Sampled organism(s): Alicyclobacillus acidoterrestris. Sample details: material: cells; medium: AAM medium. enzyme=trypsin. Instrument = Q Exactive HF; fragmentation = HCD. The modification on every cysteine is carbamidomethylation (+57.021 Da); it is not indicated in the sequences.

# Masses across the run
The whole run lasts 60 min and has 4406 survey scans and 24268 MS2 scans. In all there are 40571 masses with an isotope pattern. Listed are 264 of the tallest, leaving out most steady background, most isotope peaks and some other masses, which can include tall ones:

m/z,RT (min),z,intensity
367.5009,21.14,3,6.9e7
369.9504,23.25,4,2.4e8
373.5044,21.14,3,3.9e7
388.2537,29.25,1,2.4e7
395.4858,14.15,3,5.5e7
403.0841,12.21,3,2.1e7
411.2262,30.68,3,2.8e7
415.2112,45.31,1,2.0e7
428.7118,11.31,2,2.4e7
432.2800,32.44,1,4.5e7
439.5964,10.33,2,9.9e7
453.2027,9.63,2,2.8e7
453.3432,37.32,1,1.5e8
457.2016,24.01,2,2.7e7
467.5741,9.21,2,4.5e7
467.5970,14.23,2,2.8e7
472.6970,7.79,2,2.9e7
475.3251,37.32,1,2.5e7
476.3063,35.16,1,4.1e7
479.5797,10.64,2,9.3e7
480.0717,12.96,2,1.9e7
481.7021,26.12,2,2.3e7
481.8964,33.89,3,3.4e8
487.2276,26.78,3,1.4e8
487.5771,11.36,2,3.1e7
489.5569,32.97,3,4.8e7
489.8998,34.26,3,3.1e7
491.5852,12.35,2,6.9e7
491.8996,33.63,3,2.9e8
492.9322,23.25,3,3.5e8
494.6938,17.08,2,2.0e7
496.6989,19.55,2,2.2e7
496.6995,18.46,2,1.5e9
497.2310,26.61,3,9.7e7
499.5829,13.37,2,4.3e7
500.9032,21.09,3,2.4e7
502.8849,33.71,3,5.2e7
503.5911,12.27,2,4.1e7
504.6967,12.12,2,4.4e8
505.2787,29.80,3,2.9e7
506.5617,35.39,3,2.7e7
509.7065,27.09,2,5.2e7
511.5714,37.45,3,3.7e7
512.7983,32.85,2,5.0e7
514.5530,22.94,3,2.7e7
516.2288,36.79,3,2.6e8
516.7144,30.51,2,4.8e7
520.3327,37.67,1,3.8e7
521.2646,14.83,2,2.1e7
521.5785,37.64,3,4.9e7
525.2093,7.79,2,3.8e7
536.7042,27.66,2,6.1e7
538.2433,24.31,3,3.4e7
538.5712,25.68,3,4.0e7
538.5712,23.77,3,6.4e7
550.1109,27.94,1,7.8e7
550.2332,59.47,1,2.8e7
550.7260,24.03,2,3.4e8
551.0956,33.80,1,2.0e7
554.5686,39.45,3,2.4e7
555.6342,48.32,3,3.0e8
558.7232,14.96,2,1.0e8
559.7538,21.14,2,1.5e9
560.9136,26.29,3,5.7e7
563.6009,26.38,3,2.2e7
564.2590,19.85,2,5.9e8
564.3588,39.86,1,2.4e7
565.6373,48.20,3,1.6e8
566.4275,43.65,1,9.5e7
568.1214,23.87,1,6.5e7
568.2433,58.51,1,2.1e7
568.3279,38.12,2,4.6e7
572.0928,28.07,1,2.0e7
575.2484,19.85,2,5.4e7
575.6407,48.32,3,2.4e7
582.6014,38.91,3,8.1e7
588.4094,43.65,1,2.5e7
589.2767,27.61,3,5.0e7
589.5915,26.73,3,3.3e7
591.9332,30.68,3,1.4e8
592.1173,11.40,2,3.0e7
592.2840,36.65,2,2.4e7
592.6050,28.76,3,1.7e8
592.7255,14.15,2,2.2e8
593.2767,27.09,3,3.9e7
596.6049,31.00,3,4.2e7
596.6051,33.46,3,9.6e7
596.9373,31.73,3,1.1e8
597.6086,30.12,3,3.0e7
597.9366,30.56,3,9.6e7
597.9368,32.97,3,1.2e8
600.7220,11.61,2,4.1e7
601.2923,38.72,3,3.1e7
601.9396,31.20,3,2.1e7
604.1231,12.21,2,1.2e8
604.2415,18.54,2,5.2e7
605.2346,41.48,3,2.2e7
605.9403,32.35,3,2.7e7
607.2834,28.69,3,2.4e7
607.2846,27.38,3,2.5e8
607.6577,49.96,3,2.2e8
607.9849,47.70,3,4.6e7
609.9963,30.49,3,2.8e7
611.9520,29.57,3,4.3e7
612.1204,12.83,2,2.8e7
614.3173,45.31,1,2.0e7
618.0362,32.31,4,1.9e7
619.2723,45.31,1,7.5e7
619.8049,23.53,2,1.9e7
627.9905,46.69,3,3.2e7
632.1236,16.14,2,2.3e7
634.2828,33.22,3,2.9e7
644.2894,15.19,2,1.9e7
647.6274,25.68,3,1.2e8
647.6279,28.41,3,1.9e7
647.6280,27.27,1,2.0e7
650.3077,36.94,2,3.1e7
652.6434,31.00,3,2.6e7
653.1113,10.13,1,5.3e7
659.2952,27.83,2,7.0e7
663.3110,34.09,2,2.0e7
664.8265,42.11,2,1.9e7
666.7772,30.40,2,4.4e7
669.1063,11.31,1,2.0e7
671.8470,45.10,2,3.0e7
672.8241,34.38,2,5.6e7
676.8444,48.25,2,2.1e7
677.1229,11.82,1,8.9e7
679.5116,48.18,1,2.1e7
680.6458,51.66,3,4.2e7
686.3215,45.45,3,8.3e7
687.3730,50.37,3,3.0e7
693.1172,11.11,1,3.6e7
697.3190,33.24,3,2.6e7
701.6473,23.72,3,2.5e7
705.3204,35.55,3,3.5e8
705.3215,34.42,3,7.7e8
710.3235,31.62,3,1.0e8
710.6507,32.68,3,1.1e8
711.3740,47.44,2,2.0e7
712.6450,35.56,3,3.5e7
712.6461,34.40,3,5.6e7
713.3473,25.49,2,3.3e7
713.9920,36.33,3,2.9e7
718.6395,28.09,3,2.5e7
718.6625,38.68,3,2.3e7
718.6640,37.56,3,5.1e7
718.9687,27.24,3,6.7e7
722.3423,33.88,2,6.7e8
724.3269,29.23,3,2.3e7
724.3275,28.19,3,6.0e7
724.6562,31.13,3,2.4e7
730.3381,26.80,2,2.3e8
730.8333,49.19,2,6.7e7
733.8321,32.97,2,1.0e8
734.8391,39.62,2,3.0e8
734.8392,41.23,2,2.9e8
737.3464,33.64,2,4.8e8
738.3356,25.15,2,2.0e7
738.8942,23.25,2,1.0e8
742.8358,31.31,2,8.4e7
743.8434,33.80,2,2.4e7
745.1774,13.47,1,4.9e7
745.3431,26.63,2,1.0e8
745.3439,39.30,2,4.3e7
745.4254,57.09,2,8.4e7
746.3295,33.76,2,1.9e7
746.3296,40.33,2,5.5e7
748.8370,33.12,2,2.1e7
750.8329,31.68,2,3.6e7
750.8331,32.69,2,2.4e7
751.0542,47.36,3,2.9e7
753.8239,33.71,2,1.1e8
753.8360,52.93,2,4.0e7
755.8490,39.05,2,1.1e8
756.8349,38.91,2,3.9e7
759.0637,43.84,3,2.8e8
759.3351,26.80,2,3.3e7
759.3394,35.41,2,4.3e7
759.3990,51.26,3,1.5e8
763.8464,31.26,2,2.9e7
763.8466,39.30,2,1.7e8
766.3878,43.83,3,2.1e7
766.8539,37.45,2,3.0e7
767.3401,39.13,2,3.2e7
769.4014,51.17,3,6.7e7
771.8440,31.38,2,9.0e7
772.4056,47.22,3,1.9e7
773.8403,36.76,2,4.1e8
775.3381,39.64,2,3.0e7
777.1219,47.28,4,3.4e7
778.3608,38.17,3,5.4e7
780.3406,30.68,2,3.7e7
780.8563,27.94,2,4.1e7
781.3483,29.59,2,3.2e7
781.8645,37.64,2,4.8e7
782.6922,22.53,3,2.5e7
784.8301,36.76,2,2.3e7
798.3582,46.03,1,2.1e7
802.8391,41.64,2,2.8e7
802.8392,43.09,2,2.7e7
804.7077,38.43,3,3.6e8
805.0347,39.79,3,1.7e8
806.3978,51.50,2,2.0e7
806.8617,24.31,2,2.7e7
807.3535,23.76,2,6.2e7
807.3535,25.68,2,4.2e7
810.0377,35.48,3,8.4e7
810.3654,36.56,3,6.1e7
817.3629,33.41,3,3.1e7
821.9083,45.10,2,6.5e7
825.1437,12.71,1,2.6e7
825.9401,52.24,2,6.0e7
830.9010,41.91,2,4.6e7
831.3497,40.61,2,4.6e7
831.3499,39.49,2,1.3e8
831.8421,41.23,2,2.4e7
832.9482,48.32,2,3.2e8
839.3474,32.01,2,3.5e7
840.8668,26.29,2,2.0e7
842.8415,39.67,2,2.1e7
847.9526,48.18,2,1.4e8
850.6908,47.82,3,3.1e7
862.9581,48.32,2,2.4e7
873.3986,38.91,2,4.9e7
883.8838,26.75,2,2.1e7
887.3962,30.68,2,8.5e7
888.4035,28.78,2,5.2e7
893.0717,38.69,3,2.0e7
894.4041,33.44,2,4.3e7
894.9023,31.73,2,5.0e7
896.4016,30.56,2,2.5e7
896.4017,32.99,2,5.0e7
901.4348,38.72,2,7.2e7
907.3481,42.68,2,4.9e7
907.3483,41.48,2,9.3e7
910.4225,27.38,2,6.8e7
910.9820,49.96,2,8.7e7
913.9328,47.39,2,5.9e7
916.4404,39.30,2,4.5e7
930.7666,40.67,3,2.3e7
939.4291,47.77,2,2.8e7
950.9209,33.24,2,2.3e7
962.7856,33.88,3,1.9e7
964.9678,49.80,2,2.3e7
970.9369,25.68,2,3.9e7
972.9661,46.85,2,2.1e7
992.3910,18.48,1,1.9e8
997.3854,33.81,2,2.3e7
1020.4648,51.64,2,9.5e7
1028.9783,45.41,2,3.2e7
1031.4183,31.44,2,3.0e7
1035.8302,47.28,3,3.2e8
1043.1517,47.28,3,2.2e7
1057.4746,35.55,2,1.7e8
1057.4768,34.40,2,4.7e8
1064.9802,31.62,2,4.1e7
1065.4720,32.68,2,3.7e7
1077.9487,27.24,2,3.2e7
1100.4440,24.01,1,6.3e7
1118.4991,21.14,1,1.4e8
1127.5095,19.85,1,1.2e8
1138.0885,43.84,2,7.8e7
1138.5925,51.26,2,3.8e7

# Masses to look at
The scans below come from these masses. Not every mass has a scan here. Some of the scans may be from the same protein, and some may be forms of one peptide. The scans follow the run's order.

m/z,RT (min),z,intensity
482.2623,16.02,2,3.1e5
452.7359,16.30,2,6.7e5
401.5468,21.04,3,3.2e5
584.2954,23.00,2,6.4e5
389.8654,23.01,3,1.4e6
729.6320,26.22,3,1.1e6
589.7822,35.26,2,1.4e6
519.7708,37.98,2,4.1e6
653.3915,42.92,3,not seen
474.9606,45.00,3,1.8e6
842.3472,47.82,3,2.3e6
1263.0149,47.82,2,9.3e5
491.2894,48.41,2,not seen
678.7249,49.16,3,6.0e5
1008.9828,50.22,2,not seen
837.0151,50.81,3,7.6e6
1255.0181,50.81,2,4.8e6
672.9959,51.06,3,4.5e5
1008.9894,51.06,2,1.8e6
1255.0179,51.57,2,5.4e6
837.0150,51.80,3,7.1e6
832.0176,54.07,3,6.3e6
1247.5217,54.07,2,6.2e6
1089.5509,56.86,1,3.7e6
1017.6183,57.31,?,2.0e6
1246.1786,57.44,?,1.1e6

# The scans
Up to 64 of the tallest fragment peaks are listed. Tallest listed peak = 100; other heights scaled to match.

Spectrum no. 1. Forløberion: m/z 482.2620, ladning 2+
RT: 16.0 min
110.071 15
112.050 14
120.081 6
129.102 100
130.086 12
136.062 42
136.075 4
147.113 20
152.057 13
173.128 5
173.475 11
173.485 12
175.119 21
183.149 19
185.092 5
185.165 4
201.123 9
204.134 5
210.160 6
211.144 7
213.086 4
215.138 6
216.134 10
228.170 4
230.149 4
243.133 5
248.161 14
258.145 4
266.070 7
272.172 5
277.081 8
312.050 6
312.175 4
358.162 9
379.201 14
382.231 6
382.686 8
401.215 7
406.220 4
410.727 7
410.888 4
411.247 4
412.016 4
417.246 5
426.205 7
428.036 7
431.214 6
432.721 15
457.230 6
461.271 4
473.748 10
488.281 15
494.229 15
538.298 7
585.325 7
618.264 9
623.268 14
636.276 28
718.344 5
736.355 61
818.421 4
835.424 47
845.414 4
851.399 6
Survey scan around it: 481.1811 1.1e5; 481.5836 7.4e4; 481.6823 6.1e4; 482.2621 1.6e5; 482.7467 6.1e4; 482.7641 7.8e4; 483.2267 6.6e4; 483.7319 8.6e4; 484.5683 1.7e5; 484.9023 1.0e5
Peak annotations:
y1: 147.113
y2: 248.161
y3: 379.201
y4: 494.229
y5: 623.268
y6: 736.355
y7: 835.424
b2: 228.170
b5: 585.325
y1-H2O: 129.102
y1-NH3: 130.086
y2-H2O: 230.149
y6-H2O: 718.344
b2-H2O: 210.160
b2-NH3: 211.144
precursor-NH3^2+: 473.748
int(IED): 358.162
int(VIED): 457.230
First choice: KVIEDMTK
Certainty: 99%
From: Fructose-6-phosphate aldolase (fsa, T0DT74)

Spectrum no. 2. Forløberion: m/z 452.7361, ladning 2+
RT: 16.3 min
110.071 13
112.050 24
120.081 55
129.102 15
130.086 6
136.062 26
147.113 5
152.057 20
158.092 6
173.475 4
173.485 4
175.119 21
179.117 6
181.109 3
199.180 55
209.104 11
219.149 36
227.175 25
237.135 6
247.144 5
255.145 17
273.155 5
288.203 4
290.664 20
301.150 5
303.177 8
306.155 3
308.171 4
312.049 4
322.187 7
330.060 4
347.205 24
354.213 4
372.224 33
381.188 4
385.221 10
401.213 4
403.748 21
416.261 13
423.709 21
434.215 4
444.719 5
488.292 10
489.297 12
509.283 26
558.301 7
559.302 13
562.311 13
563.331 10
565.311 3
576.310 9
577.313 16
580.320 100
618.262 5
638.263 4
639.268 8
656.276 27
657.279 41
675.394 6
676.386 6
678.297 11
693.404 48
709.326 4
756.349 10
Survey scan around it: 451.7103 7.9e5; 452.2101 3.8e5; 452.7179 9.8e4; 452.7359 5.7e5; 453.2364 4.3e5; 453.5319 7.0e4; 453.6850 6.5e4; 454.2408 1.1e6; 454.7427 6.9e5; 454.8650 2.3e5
Peak annotations:
y1: 147.113
y6: 678.297
b2: 227.175
y1-H2O: 129.102
y1-NH3: 130.086
y3-H3PO4: 273.155
y4-H3PO4: 372.224
y5-H3PO4: 509.283
y5-H3PO4^2+: 255.145
y6-H3PO4: 580.320
y6-H3PO4^2+: 290.664
y7-H3PO4: 693.404
y7-H3PO4^2+: 347.205
a2: 199.180
precursor-H3PO4^2+: 403.748
int(AH-CO): 181.109
int(AH): 209.104
int(HV): 237.135
int(AHV): 308.171
int(LAH): 322.187
imm H: 110.071
First choice: ILAHVS(+79.97)GK
Certainty: 99%
From: Translation initiation factor IF-1 (infA, T0BYS3)

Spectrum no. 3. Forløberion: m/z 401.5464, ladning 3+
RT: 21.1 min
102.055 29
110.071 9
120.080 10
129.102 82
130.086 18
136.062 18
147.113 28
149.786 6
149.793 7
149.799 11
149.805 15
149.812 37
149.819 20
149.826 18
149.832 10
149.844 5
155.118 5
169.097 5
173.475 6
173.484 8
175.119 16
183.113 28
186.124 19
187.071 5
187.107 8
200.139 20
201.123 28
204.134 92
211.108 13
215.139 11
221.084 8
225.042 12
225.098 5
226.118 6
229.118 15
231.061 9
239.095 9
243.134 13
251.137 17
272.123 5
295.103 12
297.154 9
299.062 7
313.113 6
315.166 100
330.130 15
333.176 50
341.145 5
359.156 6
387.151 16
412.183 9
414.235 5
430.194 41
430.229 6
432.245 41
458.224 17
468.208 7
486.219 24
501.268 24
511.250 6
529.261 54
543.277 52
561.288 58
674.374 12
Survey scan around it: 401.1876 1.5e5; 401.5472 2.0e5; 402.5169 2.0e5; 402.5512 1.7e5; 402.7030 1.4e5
Peak annotations:
y1: 147.113
y2: 204.134
y3: 333.176
y4: 432.245
y5: 561.288
y6: 674.374
b2: 200.139
b3: 315.166
b4: 430.194
b5: 529.261
y1-H2O: 129.102
y1-NH3: 130.086
y2-H2O: 186.124
y2-NH3: 187.107
y4-H2O: 414.235
y5-H2O: 543.277
b2-NH3: 183.113
b3-H2O: 297.154
b4-H2O: 412.183
b5-H2O: 511.250
a5: 501.268
int(EG): 187.071
int(EV-CO): 201.123
int(EV-H2O): 211.108
int(IE-CO): 215.139
int(EV): 229.118
int(DD): 231.061
int(IE): 243.134
int(DDV): 330.130
int(KDD): 359.156
int(KDDV): 458.224
imm E: 102.055
First choice: AKDDVIEVEGK
Certainty: 99%
From: Translation initiation factor IF-1 (infA, T0BYS3)

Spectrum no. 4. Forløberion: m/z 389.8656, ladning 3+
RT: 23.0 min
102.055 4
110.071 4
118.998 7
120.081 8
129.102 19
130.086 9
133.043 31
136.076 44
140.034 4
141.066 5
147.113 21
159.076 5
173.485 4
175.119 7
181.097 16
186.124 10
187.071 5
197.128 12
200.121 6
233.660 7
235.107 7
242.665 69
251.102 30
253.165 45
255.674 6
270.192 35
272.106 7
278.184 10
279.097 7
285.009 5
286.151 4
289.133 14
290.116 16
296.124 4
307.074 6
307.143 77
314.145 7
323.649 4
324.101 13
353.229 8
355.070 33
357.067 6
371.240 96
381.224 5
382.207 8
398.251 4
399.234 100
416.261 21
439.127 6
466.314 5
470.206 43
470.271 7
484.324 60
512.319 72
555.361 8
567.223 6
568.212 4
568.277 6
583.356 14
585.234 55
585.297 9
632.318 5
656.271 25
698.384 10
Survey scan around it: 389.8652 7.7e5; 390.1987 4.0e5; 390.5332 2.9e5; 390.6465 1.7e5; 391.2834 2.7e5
Peak annotations:
y1: 147.113
y2: 307.143
y3: 470.206
y4: 585.234
y5: 656.271
b2: 270.192
b3: 399.234
b3^2+: 200.121
b4: 512.319
b5: 583.356
b6: 698.384
y1-H2O: 129.102
y1-NH3: 130.086
y2-H2O: 289.133
y2-NH3: 290.116
y4-H2O: 567.223
y4-NH3: 568.212
b2-NH3: 253.165
b3-H2O: 381.224
b3-NH3: 382.207
a3: 371.240
a4: 484.324
a5: 555.361
int(AD-CO): 159.076
int(AD): 187.071
int(DY-CO): 251.102
int(DY): 279.097
int(RE): 286.151
int(YC): 324.101
int(DYC): 439.127
int(REIA): 470.271
imm E: 102.055
imm C(cam): 133.043
imm Y: 136.076
First choice: LREIADYCK
Certainty: 99%
From: Fructose-6-phosphate aldolase (fsa, T0DT74)

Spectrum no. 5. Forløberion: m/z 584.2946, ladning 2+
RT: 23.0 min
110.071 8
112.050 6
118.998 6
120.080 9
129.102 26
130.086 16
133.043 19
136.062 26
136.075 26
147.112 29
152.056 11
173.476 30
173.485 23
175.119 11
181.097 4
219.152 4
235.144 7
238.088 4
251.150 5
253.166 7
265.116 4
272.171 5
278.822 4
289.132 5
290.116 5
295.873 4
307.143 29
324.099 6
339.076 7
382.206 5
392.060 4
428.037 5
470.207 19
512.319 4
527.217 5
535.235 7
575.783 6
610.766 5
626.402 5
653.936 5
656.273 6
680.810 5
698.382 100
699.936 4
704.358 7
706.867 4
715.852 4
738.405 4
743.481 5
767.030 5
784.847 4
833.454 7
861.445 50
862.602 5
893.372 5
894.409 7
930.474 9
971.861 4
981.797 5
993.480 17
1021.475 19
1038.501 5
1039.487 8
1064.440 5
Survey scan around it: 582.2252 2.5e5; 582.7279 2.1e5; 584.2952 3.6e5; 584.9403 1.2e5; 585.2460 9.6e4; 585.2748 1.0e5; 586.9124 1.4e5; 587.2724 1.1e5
The same neutral mass as scan 4, in a different charge state and at about the same time. The peaks in common include that scan's b4, b6, y1, y2, y3 and y5.
Peak annotations:
y1: 147.112
y2: 307.143
y3: 470.207
y5: 656.273
b4: 512.319
b6: 698.382
b7: 861.445
b8: 1021.475
y1-H2O: 129.102
y1-NH3: 130.086
y2-H2O: 289.132
y2-NH3: 290.116
b2-NH3: 253.166
b3-NH3: 382.206
a7: 833.454
a8: 993.480
precursor-NH3^2+: 575.783
int(YC): 324.099
imm C(cam): 133.043
imm Y: 136.075
First choice: LREIADYCK
Certainty: 95%
From: Fructose-6-phosphate aldolase (fsa, T0DT74)

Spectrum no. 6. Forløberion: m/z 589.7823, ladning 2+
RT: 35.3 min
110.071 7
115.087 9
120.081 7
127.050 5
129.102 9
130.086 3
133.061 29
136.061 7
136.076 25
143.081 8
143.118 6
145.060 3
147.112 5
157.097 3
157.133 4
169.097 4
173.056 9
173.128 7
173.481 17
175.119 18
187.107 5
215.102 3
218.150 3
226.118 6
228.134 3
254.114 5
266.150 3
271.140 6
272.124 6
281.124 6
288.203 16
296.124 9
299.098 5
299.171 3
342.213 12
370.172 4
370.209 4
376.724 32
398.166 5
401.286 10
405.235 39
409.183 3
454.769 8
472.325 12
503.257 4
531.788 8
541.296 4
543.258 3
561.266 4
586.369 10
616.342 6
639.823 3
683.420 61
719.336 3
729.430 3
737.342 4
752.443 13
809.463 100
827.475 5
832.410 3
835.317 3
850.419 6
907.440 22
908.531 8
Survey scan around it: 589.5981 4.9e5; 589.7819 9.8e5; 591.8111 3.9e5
Peak annotations:
y1: 175.119
y2: 288.203
y3: 401.286
y4: 472.325
y5: 586.369
y6: 683.420
y6^2+: 342.213
y7: 850.419
y8: 907.440
y10^2+: 561.266
b2: 173.056
b3: 272.124
y7-H3PO4: 752.443
y7-H2O: 832.410
y7-H3PO4^2+: 376.724
y8-H3PO4: 809.463
y8-H3PO4^2+: 405.235
y9-H3PO4: 908.531
y9-H3PO4^2+: 454.769
b3-H2O: 254.114
b5-H3PO4: 398.166
a2: 145.060
int(VG-CO): 129.102
int(VG): 157.097
int(DV-CO): 187.107
int(DV): 215.102
int(NAI): 299.171
First choice: GDVGS(+79.97)PNAILR
Certainty: 99%
From: Isocitrate/isopropylmalate family dehydrogenase (K1I37_04650, T0BQK4)

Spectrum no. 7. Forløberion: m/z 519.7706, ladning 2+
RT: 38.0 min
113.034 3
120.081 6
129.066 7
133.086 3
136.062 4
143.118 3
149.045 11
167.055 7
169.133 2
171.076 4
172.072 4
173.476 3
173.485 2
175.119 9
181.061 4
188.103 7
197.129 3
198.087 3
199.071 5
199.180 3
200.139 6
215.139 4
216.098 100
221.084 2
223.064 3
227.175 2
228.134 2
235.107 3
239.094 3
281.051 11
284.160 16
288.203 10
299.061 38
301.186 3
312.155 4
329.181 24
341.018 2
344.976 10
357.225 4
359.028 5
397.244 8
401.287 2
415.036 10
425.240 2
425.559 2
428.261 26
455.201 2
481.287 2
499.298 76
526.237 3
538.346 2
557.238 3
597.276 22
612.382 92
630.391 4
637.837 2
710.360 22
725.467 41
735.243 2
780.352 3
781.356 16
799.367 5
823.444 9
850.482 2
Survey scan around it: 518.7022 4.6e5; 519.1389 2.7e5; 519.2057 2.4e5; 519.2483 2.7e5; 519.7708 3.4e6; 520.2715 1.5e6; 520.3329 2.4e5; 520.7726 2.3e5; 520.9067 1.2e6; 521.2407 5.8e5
Peak annotations:
y1: 175.119
y2: 288.203
y3: 455.201
y4: 526.237
y5: 597.276
y6: 710.360
y7: 823.444
b2: 216.098
b3: 329.181
y3-H3PO4: 357.225
y4-H3PO4: 428.261
y5-H3PO4: 499.298
y6-H3PO4: 612.382
y7-H3PO4: 725.467
b2-H2O: 198.087
b2-NH3: 199.071
b3-NH3: 312.155
b4-NH3: 425.240
a2: 188.103
a3: 301.186
int(IL-CO): 199.180
int(NI-CO): 200.139
int(IL): 227.175
int(NI): 228.134
First choice: TNILAAS(+79.97)IR
Certainty: 99%
From: Fructose-6-phosphate aldolase (fsa, T0DT74)

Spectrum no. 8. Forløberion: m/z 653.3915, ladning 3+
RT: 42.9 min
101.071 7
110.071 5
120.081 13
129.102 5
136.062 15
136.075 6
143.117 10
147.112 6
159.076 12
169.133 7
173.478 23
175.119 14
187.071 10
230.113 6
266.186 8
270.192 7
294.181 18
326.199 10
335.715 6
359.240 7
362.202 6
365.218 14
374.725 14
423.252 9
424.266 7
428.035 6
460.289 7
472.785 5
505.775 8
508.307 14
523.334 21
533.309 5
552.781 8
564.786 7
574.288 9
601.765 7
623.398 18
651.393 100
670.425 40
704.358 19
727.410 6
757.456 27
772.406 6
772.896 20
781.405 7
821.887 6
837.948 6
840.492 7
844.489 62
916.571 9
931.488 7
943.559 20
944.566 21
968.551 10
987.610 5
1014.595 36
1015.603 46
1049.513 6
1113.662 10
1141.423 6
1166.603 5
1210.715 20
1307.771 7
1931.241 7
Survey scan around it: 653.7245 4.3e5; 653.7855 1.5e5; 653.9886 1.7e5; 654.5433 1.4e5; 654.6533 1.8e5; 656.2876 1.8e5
Peak annotations:
y1: 175.119
y4: 460.289
y6: 670.425
y6^2+: 335.715
y7: 757.456
y8: 844.489
y9: 943.559
y10: 1014.595
y11: 1113.662
y12: 1210.715
y13: 1307.771
b2: 270.192
b4: 424.266
b5: 523.334
b6: 651.393
b6^2+: 326.199
b7^2+: 374.725
b8^2+: 423.252
b9: 944.566
b9^2+: 472.785
b10: 1015.603
b10^2+: 508.307
a6: 623.398
a9: 916.571
a10: 987.610
int(PPV): 294.181
int(PPVA): 365.218
imm Q: 101.071
First choice: RIPGVQPPVAVSSPISVVR
Certainty: 99%
From: Isocitrate/isopropylmalate family dehydrogenase (K1I37_04650, T0BQK4)

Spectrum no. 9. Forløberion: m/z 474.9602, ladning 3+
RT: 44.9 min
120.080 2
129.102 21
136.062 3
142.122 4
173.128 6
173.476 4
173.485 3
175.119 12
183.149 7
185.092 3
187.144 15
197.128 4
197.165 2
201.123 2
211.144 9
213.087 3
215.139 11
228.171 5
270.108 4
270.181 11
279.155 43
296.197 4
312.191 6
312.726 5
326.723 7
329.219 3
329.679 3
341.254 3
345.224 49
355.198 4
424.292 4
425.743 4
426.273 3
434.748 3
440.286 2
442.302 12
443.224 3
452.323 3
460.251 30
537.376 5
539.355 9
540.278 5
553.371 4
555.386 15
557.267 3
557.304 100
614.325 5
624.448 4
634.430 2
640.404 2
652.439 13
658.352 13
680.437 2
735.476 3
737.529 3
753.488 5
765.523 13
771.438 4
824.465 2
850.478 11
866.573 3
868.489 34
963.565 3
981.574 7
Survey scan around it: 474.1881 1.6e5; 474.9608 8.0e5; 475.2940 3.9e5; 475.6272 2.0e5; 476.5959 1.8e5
Peak annotations:
y1: 175.119
y3: 345.224
y4: 460.251
y5: 557.304
y5^2+: 279.155
y6: 658.352
y6^2+: 329.679
y7: 771.438
y8: 868.489
y8^2+: 434.748
y9: 981.574
b2: 215.139
b4: 442.302
b5: 555.386
b6: 652.439
b6^2+: 326.723
b7: 765.523
b8: 866.573
y4-NH3: 443.224
y5-NH3: 540.278
y8-H2O: 850.478
y8-H2O^2+: 425.743
y9-H2O: 963.565
b2-H2O: 197.128
b3-H2O: 296.197
b4-H2O: 424.292
b5-H2O: 537.376
b6-H2O: 634.430
a2: 187.144
a6: 624.448
a7: 737.529
int(TV-CO): 173.128
int(LP-CO): 183.149
int(PD-CO): 185.092
int(TV): 201.123
int(LP): 211.144
int(PD): 213.087
int(VK): 228.171
int(PDG): 270.108
int(PLT): 312.191
int(TVK): 329.219
int(VKL): 341.254
int(KLPL): 452.323
First choice: ITVKLPLTPDGLR
Certainty: 99%
From: Fructose-6-phosphate aldolase (fsa, T0DT74)

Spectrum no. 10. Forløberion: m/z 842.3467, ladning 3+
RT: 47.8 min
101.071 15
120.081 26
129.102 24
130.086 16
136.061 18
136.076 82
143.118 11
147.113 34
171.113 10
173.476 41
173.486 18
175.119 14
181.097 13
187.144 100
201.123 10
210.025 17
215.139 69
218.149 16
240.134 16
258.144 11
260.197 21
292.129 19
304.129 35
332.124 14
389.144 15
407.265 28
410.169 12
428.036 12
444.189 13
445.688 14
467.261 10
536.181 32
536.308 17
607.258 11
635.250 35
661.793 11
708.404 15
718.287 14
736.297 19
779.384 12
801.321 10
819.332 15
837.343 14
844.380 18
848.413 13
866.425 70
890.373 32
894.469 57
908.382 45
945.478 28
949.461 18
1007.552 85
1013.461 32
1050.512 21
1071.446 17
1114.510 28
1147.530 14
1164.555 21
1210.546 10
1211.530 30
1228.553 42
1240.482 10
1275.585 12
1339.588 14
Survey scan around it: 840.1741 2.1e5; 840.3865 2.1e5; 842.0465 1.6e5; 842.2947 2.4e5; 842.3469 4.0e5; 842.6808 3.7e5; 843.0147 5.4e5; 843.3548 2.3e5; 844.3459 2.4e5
Peak annotations:
y1: 147.113
y2: 260.197
y3: 407.265
y4: 536.308
y7: 866.425
y8: 1013.461
y9: 1114.510
y10: 1228.553
y1-H2O: 129.102
y1-NH3: 130.086
y7-H2O: 848.413
y8-CH4SO: 949.461
y9-CH4SO: 1050.512
y10-CH4SO: 1164.555
y10-H2O: 1210.546
y10-NH3: 1211.530
y11-NH3: 1339.588
b3-H3PO4: 332.124
b4-H3PO4: 389.144
b5-H3PO4: 536.181
b6-H3PO4: 635.250
b7-H3PO4: 736.297
b8-H3PO4: 837.343
b9-H3PO4: 908.382
b10-H3PO4: 1071.446
int(VT): 201.123
int(YQ): 292.129
imm Q: 101.071
imm F: 120.081
imm Y: 136.076
First choice: DS(+79.97)FGM(+15.99)VTTAYQNTM(+15.99)SNEEFLK
Certainty: 95%
From: Glutamate dehydrogenase (K1I37_09295, A0A9E6ZUP3)

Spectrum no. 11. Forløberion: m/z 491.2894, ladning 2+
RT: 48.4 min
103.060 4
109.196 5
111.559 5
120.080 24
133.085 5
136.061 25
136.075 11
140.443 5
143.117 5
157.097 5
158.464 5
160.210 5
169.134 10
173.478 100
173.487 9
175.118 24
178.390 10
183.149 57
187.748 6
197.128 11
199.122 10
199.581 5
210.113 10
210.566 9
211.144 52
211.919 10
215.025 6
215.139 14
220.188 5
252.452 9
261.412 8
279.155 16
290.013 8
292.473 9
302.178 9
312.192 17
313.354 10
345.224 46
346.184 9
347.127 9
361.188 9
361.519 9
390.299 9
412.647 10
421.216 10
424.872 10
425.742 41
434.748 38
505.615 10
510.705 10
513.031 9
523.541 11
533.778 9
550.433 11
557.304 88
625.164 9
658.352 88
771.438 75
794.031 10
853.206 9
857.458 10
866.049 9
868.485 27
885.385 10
Against scan 9, the neutral mass is about 441.29 Da lighter. Recurring here: scan 9's y1, y3, y5, y5^2+, y6, y7, y8 and y8^2+. Moved by the same mass: scan 9's b6 to 211.144 (b2 here).
Peak annotations:
y1: 175.118
y3: 345.224
y5: 557.304
y5^2+: 279.155
y6: 658.352
y7: 771.438
y8: 868.485
y8^2+: 434.748
b2: 211.144
y8-H2O^2+: 425.742
a2: 183.149
int(LT-H2O): 197.128
int(LT): 215.139
int(PLT): 312.192
First choice: LPLTPDGLR
Certainty: 99%
From: Fructose-6-phosphate aldolase (fsa, T0DT74)

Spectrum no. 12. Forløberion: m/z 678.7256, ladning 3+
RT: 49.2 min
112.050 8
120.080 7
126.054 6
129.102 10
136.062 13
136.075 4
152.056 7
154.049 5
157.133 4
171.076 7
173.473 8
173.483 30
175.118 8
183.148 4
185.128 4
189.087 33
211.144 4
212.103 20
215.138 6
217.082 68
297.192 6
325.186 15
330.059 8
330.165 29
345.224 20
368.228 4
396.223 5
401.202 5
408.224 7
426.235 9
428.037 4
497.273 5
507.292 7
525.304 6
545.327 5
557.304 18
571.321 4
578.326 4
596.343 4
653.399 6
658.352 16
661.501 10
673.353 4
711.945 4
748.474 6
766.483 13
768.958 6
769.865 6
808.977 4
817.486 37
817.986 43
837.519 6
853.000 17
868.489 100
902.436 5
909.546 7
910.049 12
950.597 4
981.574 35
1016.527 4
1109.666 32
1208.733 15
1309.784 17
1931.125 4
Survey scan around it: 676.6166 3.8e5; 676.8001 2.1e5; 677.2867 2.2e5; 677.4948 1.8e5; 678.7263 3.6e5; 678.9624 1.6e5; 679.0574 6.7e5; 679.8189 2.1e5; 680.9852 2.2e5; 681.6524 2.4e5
Relative to scan 9, the neutral mass is about 611.30 Da heavier. Shared peaks include scan 9's y1, y3, y5, y6, y8 and y9.
Peak annotations:
y1: 175.118
y3: 345.224
y5: 557.304
y6: 658.352
y8: 868.489
y9: 981.574
y10: 1109.666
y11: 1208.733
y12: 1309.784
y14^2+: 768.958
y15^2+: 817.486
y16^2+: 853.000
y17^2+: 909.546
b2: 217.082
b3: 330.165
b4: 401.202
y8-NH3^2+: 426.235
y15-NH3^2+: 808.977
a2: 189.087
int(IA-CO): 157.133
int(LP-CO): 183.148
int(IA): 185.128
int(LP): 211.144
int(PN): 212.103
int(IT): 215.138
int(PNI): 325.186
int(IAPN): 396.223
int(PNITV): 525.304
int(PNITVK): 653.399
y15^2+ 13C: 817.986
y17^2+ 13C: 910.049
First choice: SEIAPNITVKLPLTPDGLR
Certainty: 99%
From: Fructose-6-phosphate aldolase (fsa, T0DT74)

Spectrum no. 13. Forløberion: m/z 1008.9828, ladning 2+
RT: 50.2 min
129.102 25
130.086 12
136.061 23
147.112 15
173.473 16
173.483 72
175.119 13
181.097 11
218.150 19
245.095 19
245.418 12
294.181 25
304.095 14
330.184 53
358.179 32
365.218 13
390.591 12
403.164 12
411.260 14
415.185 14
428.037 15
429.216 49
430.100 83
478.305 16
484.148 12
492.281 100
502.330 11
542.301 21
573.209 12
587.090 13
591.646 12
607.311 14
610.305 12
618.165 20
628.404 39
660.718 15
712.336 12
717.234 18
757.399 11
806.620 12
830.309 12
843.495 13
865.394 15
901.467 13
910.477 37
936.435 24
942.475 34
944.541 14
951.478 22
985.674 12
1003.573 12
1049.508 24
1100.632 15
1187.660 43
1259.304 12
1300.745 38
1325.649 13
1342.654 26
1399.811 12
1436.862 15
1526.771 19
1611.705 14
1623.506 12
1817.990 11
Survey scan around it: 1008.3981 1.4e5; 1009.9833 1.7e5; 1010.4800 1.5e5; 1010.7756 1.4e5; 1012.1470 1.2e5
Peak annotations:
y1: 147.112
y2: 218.150
y6: 628.404
y8: 843.495
y9: 944.541
y11: 1100.632
y12: 1187.660
y13: 1300.745
y14: 1399.811
b3: 430.100
b5: 618.165
b6: 717.234
b7: 830.309
y1-H2O: 129.102
y1-NH3: 130.086
y11-NH3^2+: 542.301
int(DMG): 304.095
int(DMGV): 403.164
int(PSLI): 411.260
First choice: AY(+79.97)DMGVLSGVTTNPSLIAK
Certainty: 90%
From: Fructose-6-phosphate aldolase (fsa, T0DT74)

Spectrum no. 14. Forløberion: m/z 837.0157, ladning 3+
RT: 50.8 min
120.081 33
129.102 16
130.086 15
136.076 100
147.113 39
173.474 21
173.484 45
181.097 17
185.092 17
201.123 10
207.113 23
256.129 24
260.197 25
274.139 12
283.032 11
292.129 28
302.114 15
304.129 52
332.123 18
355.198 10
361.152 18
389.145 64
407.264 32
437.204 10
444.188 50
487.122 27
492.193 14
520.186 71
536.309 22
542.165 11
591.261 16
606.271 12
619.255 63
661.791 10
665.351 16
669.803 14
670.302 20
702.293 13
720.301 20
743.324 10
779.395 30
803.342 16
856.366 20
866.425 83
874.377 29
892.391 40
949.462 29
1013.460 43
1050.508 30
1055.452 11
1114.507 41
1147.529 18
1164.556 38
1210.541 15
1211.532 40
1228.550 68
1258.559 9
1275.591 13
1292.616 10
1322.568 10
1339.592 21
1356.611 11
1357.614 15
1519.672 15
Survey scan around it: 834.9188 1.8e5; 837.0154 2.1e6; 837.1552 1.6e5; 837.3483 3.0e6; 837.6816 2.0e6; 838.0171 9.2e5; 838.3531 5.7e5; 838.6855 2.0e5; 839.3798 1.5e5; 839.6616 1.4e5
Compared with scan 10, this peptide measures about 15.99 Da lighter. The peaks in common include scan 10's y1, y2, y3, y4, y7, y8, y9 and y10.
Peak annotations:
y1: 147.113
y2: 260.197
y3: 407.264
y4: 536.309
y5: 665.351
y6: 779.395
y7: 866.425
y8: 1013.460
y9: 1114.507
y10: 1228.550
y11: 1356.611
y12: 1519.672
b2: 283.032
b4: 487.122
y1-H2O: 129.102
y1-NH3: 130.086
y8-CH4SO: 949.462
y9-CH4SO: 1050.508
y10-CH4SO: 1164.556
y10-H2O: 1210.541
y10-NH3: 1211.532
y10-NH3^2+: 606.271
y11-CH4SO: 1292.616
y11-NH3: 1339.592
y11-H2O^2+: 669.803
y11-NH3^2+: 670.302
b3-H3PO4: 332.123
b4-H3PO4: 389.145
b5-H3PO4: 520.186
b6-H3PO4: 619.255
b7-H3PO4: 720.301
b9-H3PO4: 892.391
b10-H3PO4: 1055.452
int(VT): 201.123
int(TTA-H2O): 256.129
int(TTA): 274.139
int(YQ): 292.129
int(TTAY): 437.204
imm F: 120.081
imm Y: 136.076
y11 13C: 1357.614
First choice: DS(+79.97)FGMVTTAYQNTM(+15.99)SNEEFLK
Certainty: 99%
From: Glutamate dehydrogenase (K1I37_09295, A0A9E6ZUP3)

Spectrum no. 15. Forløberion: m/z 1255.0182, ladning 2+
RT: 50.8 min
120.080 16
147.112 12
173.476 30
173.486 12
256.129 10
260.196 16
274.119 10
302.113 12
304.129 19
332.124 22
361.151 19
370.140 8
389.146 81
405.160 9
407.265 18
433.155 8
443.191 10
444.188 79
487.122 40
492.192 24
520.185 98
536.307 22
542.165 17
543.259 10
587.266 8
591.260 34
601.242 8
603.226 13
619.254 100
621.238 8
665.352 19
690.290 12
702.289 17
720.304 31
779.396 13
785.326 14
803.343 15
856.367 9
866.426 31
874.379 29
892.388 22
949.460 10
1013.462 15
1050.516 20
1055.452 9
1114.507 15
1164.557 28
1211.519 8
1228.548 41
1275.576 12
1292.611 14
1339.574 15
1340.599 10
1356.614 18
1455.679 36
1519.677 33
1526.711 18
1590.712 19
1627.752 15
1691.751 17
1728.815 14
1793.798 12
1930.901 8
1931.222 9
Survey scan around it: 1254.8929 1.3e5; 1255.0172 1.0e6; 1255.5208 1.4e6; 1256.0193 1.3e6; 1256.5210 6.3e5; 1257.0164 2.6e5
Same neutral mass as scan 14, in a different charge state and at about the same time. Recurring here: scan 14's y5, y6, y7, y8, y9, y10, y11 and y12.
Peak annotations:
y1: 147.112
y2: 260.196
y3: 407.265
y4: 536.307
y5: 665.352
y6: 779.396
y7: 866.426
y8: 1013.462
y9: 1114.507
y10: 1228.548
y11: 1356.614
y12: 1519.677
y13: 1590.712
y14: 1691.751
b4: 487.122
y8-CH4SO: 949.460
y9-CH4SO: 1050.516
y10-CH4SO: 1164.557
y10-NH3: 1211.519
y11-CH4SO: 1292.611
y11-NH3: 1339.574
y12-CH4SO: 1455.679
y13-CH4SO: 1526.711
y14-CH4SO: 1627.752
y15-CH4SO: 1728.815
b3-H3PO4: 332.124
b4-H3PO4: 389.146
b5-H3PO4: 520.185
b6-H3PO4: 619.254
b7-H3PO4: 720.304
b9-H3PO4: 892.388
b10-H3PO4: 1055.452
imm F: 120.080
First choice: DS(+79.97)FGMVTTAYQNTM(+15.99)SNEEFLK
Certainty: 99%
From: Glutamate dehydrogenase (K1I37_09295, A0A9E6ZUP3)

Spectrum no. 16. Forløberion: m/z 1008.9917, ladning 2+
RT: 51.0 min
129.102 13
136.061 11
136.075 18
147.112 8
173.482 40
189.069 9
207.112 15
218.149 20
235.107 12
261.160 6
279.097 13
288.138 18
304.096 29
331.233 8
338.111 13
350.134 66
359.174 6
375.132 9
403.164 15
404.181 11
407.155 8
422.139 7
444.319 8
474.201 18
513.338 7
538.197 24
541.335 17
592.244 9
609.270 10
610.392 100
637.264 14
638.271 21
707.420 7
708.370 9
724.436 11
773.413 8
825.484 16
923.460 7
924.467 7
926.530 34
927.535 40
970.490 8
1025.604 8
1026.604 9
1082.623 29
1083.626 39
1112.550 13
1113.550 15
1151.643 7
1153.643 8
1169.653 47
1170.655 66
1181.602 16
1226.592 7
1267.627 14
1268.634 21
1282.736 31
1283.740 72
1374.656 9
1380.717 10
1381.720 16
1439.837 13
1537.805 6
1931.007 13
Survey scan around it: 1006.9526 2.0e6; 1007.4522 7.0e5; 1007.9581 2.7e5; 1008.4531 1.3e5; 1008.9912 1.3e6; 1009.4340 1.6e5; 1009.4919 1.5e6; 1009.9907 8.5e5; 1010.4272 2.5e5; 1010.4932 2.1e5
Peak annotations:
y1: 147.112
y2: 218.149
y3: 331.233
y4: 444.319
y6: 708.370
y8: 923.460
y12: 1267.627
y13: 1380.717
b2: 235.107
b3: 350.134
b5: 538.197
b6: 637.264
y1-H2O: 129.102
y5-H3PO4: 513.338
y6-H3PO4: 610.392
y7-H3PO4: 724.436
y8-H3PO4: 825.484
y9-H3PO4: 926.530
y10-H3PO4: 1025.604
y11-H3PO4: 1082.623
y12-H3PO4: 1169.653
y13-H3PO4: 1282.736
a2: 207.112
a6: 609.270
int(MG): 189.069
int(YD): 279.097
int(MGV): 288.138
int(DMG): 304.096
int(DMGV): 403.164
imm Y: 136.075
y8 13C: 924.467
y9-H3PO4 13C: 927.535
y10-H3PO4 13C: 1026.604
y11-H3PO4 13C: 1083.626
y12-H3PO4 13C: 1170.655
y12 13C: 1268.634
y13 13C: 1381.720
First choice: AYDMGVLSGVTTNPS(+79.97)LIAK
Certainty: 99%
From: Fructose-6-phosphate aldolase (fsa, T0DT74)

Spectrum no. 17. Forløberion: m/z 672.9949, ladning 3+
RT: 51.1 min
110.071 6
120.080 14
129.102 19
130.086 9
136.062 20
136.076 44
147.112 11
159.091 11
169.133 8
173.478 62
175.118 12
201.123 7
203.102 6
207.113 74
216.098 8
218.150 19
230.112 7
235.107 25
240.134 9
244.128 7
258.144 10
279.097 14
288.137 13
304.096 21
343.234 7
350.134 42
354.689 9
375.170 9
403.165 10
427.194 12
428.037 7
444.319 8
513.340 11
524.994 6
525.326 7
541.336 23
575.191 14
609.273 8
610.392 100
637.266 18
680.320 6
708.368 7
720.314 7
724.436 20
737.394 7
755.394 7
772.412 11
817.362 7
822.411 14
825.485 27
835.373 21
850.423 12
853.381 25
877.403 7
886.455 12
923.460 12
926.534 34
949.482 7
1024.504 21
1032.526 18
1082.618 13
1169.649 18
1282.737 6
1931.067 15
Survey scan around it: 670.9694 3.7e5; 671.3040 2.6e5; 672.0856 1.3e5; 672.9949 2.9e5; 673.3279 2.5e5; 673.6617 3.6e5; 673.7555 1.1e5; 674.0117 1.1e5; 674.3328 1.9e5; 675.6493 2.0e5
Same neutral mass as scan 16, at another charge and at about the same time. The peaks in common include scan 16's b2, b3, b6, y1, y2, y4, y6 and y8.
Peak annotations:
y1: 147.112
y2: 218.150
y4: 444.319
y6: 708.368
y6^2+: 354.689
y7: 822.411
y8: 923.460
y9: 1024.504
b2: 235.107
b3: 350.134
b6: 637.266
y1-H2O: 129.102
y1-NH3: 130.086
y2-NH3: 201.123
y5-H3PO4: 513.340
y6-H3PO4: 610.392
y7-H3PO4: 724.436
y8-H3PO4: 825.485
y9-H3PO4: 926.534
y11-H3PO4: 1082.618
y12-H3PO4: 1169.649
y13-H3PO4: 1282.737
a2: 207.113
a6: 609.273
int(TT): 203.102
int(TN): 216.098
int(LSG-H2O): 240.134
int(SGV): 244.128
int(LSG): 258.144
int(YD): 279.097
int(MGV): 288.137
int(DMG): 304.096
int(DMGV): 403.165
imm Y: 136.076
First choice: AYDMGVLSGVTTNPS(+79.97)LIAK
Certainty: 99%
From: Fructose-6-phosphate aldolase (fsa, T0DT74)

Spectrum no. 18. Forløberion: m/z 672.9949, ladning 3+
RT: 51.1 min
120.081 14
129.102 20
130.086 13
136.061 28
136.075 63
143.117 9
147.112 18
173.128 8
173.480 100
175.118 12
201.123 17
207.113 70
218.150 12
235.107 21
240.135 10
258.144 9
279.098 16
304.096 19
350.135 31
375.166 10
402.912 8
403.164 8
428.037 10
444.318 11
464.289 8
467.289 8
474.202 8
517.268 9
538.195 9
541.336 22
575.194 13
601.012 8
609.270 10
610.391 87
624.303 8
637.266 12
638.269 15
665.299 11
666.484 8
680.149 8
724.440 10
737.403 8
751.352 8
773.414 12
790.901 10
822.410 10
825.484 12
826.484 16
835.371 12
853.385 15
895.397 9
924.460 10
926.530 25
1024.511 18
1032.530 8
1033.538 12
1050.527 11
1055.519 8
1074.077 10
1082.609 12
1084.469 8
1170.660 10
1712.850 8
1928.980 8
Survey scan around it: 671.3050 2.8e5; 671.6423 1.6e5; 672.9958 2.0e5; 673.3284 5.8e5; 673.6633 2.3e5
Same precursor as scan 17 and at about the same time. Shared peaks include scan 17's b2, b3, b6, y1, y2, y4, y7 and y9.
Peak annotations:
y1: 147.112
y2: 218.150
y4: 444.318
y7: 822.410
y9: 1024.511
b2: 235.107
b3: 350.135
b5: 538.195
b6: 637.266
y1-H2O: 129.102
y1-NH3: 130.086
y2-NH3: 201.123
y6-H3PO4: 610.391
y7-H3PO4: 724.440
y8-H3PO4: 825.484
y9-H3PO4: 926.530
y11-H3PO4: 1082.609
a2: 207.113
a6: 609.270
int(LSG-H2O): 240.135
int(LSG): 258.144
int(YD): 279.098
int(DMG): 304.096
int(DMGV): 403.164
imm Y: 136.075
First choice: AYDMGVLSGVTTNPS(+79.97)LIAK
Certainty: 99%
From: Fructose-6-phosphate aldolase (fsa, T0DT74)

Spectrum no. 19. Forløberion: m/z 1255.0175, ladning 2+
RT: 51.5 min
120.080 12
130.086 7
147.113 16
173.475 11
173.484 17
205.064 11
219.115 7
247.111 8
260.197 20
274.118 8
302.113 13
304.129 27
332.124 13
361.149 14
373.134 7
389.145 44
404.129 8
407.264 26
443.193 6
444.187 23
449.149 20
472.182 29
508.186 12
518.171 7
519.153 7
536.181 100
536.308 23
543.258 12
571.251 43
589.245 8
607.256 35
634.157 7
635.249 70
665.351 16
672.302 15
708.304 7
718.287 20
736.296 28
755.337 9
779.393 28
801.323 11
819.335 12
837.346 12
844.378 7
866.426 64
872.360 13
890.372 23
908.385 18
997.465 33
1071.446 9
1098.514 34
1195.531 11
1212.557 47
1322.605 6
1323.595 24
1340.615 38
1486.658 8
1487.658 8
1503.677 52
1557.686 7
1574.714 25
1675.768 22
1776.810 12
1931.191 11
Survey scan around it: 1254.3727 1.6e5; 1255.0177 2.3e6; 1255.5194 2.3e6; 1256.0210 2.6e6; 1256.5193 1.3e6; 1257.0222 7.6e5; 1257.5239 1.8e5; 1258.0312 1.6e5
The same precursor as scan 15. A modification may sit on another residue here, which would move the fragments between the two sites. Shared peaks include scan 15's y1, y2, y3, y4, y5, y6 and y7.
Peak annotations:
y1: 147.113
y2: 260.197
y3: 407.264
y4: 536.308
y5: 665.351
y6: 779.393
y7: 866.426
y8: 997.465
y9: 1098.514
y10: 1212.557
y11: 1340.615
y12: 1503.677
y13: 1574.714
y14: 1675.768
y15: 1776.810
b5: 634.157
y1-NH3: 130.086
y10-NH3: 1195.531
y11-H2O: 1322.605
y11-NH3: 1323.595
y12-NH3: 1486.658
y13-NH3: 1557.686
b3-H3PO4: 332.124
b4-H3PO4: 389.145
b5-H3PO4: 536.181
b6-H3PO4: 635.249
b7-H3PO4: 736.296
b8-H3PO4: 837.346
b9-H3PO4: 908.385
b10-H3PO4: 1071.446
int(GM(+15.99)): 205.064
int(M(+15.99)V-CO): 219.115
int(M(+15.99)V): 247.111
int(NEE): 373.134
imm F: 120.080
y12-NH3 13C: 1487.658
First choice: DS(+79.97)FGM(+15.99)VTTAYQNTMSNEEFLK
Certainty: 99%
From: Glutamate dehydrogenase (K1I37_09295, A0A9E6ZUP3)

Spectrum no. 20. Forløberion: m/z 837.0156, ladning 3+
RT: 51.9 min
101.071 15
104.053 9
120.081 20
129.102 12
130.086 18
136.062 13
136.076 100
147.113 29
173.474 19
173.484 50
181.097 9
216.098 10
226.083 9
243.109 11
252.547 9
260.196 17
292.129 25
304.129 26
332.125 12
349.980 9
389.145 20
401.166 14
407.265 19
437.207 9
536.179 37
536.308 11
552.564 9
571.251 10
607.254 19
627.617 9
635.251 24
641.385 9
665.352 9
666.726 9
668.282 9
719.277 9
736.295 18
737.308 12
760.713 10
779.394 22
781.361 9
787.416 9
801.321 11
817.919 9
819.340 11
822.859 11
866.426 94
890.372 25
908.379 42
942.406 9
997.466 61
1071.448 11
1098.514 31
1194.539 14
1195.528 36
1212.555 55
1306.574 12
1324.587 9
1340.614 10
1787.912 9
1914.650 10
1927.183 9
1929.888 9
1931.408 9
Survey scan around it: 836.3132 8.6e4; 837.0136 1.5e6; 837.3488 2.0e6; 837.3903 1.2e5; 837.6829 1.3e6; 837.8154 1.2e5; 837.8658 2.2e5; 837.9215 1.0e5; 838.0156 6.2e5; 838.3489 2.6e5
Same precursor as scan 14. A modification may sit on another residue here, which would move the fragments between the two sites. The peaks in common include scan 14's y1, y2, y3, y4, y5, y6 and y7.
Peak annotations:
y1: 147.113
y2: 260.196
y3: 407.265
y4: 536.308
y5: 665.352
y6: 779.394
y7: 866.426
y8: 997.466
y9: 1098.514
y10: 1212.555
y11: 1340.614
y1-H2O: 129.102
y1-NH3: 130.086
y10-H2O: 1194.539
y10-NH3: 1195.528
b3-H3PO4: 332.125
b4-H3PO4: 389.145
b5-H3PO4: 536.179
b6-H3PO4: 635.251
b7-H3PO4: 736.295
b9-H3PO4: 908.379
b10-H3PO4: 1071.448
int(NT): 216.098
int(QN): 243.109
int(YQ): 292.129
imm Q: 101.071
imm M: 104.053
imm F: 120.081
imm Y: 136.076
First choice: DS(+79.97)FGM(+15.99)VTTAYQNTMSNEEFLK
Certainty: 95%
From: Glutamate dehydrogenase (K1I37_09295, A0A9E6ZUP3)

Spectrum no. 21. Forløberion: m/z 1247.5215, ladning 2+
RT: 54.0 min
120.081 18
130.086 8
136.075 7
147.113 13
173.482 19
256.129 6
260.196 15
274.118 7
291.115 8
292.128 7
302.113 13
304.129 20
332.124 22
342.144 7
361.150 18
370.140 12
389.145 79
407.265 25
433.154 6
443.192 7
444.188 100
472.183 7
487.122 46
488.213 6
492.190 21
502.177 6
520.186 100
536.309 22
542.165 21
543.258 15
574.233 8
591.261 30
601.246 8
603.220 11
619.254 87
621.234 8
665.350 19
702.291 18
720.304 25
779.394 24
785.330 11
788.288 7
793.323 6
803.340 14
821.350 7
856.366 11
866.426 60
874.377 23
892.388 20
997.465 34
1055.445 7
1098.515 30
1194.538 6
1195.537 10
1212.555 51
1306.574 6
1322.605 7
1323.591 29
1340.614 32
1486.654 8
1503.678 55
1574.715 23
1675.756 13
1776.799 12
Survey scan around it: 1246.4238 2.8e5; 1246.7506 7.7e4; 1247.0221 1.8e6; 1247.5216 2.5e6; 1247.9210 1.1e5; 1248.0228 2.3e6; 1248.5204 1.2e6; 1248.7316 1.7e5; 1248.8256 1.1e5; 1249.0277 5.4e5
Peak annotations:
y1: 147.113
y2: 260.196
y3: 407.265
y4: 536.309
y5: 665.350
y6: 779.394
y7: 866.426
y8: 997.465
y9: 1098.515
y10: 1212.555
y11: 1340.614
y12: 1503.678
y13: 1574.715
y14: 1675.756
y15: 1776.799
b4: 487.122
y1-NH3: 130.086
y10-H2O: 1194.538
y10-NH3: 1195.537
y11-H2O: 1322.605
y11-NH3: 1323.591
y12-NH3: 1486.654
b3-H3PO4: 332.124
b4-H3PO4: 389.145
b5-H3PO4: 520.186
b6-H3PO4: 619.254
b7-H3PO4: 720.304
b8-H3PO4: 821.350
b9-H3PO4: 892.388
b10-H3PO4: 1055.445
int(YQ): 292.128
imm F: 120.081
imm Y: 136.075
First choice: DS(+79.97)FGMVTTAYQNTMSNEEFLK isolated at M+1
Certainty: 99%
From: Glutamate dehydrogenase (K1I37_09295, A0A9E6ZUP3)

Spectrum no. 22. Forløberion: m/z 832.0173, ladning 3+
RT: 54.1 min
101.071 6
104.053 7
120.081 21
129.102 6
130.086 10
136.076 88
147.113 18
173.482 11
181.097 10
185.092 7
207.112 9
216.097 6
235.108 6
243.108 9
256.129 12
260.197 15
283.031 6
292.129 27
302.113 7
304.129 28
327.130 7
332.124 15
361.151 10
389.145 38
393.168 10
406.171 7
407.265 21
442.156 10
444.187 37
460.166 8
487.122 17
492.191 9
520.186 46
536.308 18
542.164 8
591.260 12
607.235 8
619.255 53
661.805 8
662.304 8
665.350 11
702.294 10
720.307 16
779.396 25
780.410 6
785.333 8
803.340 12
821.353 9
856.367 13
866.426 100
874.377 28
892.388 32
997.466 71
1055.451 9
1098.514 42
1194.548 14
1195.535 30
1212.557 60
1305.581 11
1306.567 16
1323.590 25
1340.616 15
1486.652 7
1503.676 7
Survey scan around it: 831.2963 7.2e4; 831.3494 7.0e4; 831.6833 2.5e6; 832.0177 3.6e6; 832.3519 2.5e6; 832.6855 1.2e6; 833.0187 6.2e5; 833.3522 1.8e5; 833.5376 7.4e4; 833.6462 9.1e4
Peak annotations:
y1: 147.113
y2: 260.197
y3: 407.265
y4: 536.308
y5: 665.350
y6: 779.396
y7: 866.426
y8: 997.466
y9: 1098.514
y10: 1212.557
y11: 1340.616
y12: 1503.676
b2: 283.031
b4: 487.122
y1-H2O: 129.102
y1-NH3: 130.086
y10-H2O: 1194.548
y10-NH3: 1195.535
y11-NH3: 1323.590
y11-H2O^2+: 661.805
y11-NH3^2+: 662.304
y12-NH3: 1486.652
b3-H3PO4: 332.124
b4-H3PO4: 389.145
b5-H3PO4: 520.186
b6-H3PO4: 619.255
b7-H3PO4: 720.307
b8-H3PO4: 821.353
b9-H3PO4: 892.388
b10-H3PO4: 1055.451
int(AY-CO): 207.112
int(NT): 216.097
int(AY): 235.108
int(QN): 243.108
int(YQ): 292.129
int(YQN): 406.171
int(SNEE): 460.166
imm Q: 101.071
imm M: 104.053
imm F: 120.081
imm Y: 136.076
First choice: DS(+79.97)FGMVTTAYQNTMSNEEFLK isolated at M+1
Certainty: 99%
From: Glutamate dehydrogenase (K1I37_09295, A0A9E6ZUP3)

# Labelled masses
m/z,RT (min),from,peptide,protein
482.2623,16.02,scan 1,KVIEDMTK,fsa
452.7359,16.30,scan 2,ILAHVS(+79.97)GK,infA
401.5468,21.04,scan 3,AKDDVIEVEGK,infA
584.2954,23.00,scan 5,LREIADYCK,fsa
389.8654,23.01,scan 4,LREIADYCK,fsa
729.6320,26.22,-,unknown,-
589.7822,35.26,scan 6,GDVGS(+79.97)PNAILR,Isocitrate/isopropylmalate family dehydrogenase (T0BQK4)
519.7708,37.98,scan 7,TNILAAS(+79.97)IR,fsa
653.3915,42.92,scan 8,RIPGVQPPVAVSSPISVVR,Isocitrate/isopropylmalate family dehydrogenase (T0BQK4)
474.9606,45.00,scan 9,ITVKLPLTPDGLR,fsa
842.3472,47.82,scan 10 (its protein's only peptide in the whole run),DS(+79.97)FGM(+15.99)VTTAYQNTM(+15.99)SNEEFLK,Glutamate dehydrogenase (A0A9E6ZUP3) (rests on one peptide)
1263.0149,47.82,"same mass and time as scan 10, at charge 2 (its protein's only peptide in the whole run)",DS(+79.97)FGM(+15.99)VTTAYQNTM(+15.99)SNEEFLK,Glutamate dehydrogenase (A0A9E6ZUP3) (rests on one peptide)
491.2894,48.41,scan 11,LPLTPDGLR,fsa
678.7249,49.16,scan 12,SEIAPNITVKLPLTPDGLR,fsa
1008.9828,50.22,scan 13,AY(+79.97)DMGVLSGVTTNPSLIAK,fsa
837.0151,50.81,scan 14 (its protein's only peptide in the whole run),DS(+79.97)FGMVTTAYQNTM(+15.99)SNEEFLK,Glutamate dehydrogenase (A0A9E6ZUP3) (rests on one peptide)
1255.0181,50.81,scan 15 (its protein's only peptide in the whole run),DS(+79.97)FGMVTTAYQNTM(+15.99)SNEEFLK,Glutamate dehydrogenase (A0A9E6ZUP3) (rests on one peptide)
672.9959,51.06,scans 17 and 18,AYDMGVLSGVTTNPS(+79.97)LIAK,fsa
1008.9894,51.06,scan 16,AYDMGVLSGVTTNPS(+79.97)LIAK,fsa
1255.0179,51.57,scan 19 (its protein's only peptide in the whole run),DS(+79.97)FGM(+15.99)VTTAYQNTMSNEEFLK,Glutamate dehydrogenase (A0A9E6ZUP3) (rests on one peptide)
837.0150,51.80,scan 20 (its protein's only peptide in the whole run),DS(+79.97)FGM(+15.99)VTTAYQNTMSNEEFLK,Glutamate dehydrogenase (A0A9E6ZUP3) (rests on one peptide)
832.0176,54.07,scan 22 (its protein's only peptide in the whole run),DS(+79.97)FGMVTTAYQNTMSNEEFLK isolated at M+1,Glutamate dehydrogenase (A0A9E6ZUP3) (rests on one peptide)
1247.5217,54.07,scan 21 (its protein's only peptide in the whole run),DS(+79.97)FGMVTTAYQNTMSNEEFLK isolated at M+1,Glutamate dehydrogenase (A0A9E6ZUP3) (rests on one peptide)
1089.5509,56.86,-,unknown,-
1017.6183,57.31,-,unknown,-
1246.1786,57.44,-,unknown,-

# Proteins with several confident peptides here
- Scans 1, 4, 5, 7, 9, 11, 12, 13, 16, 17 and 18: 7 peptides of Fructose-6-phosphate aldolase (fsa, T0DT74). These scans cover residues 16-34, 44-52, 77-95, 162-170 and 191-198 of its 221 residues.
- Scans 2 and 3: 2 peptides of Translation initiation factor IF-1 (infA, T0BYS3). These scans cover residues 2-12 and 32-39 of its 72 residues.
- Scans 6 and 8: 2 peptides of Isocitrate/isopropylmalate family dehydrogenase (K1I37_04650, T0BQK4). These scans cover residues 80-90 and 104-122 of its 351 residues.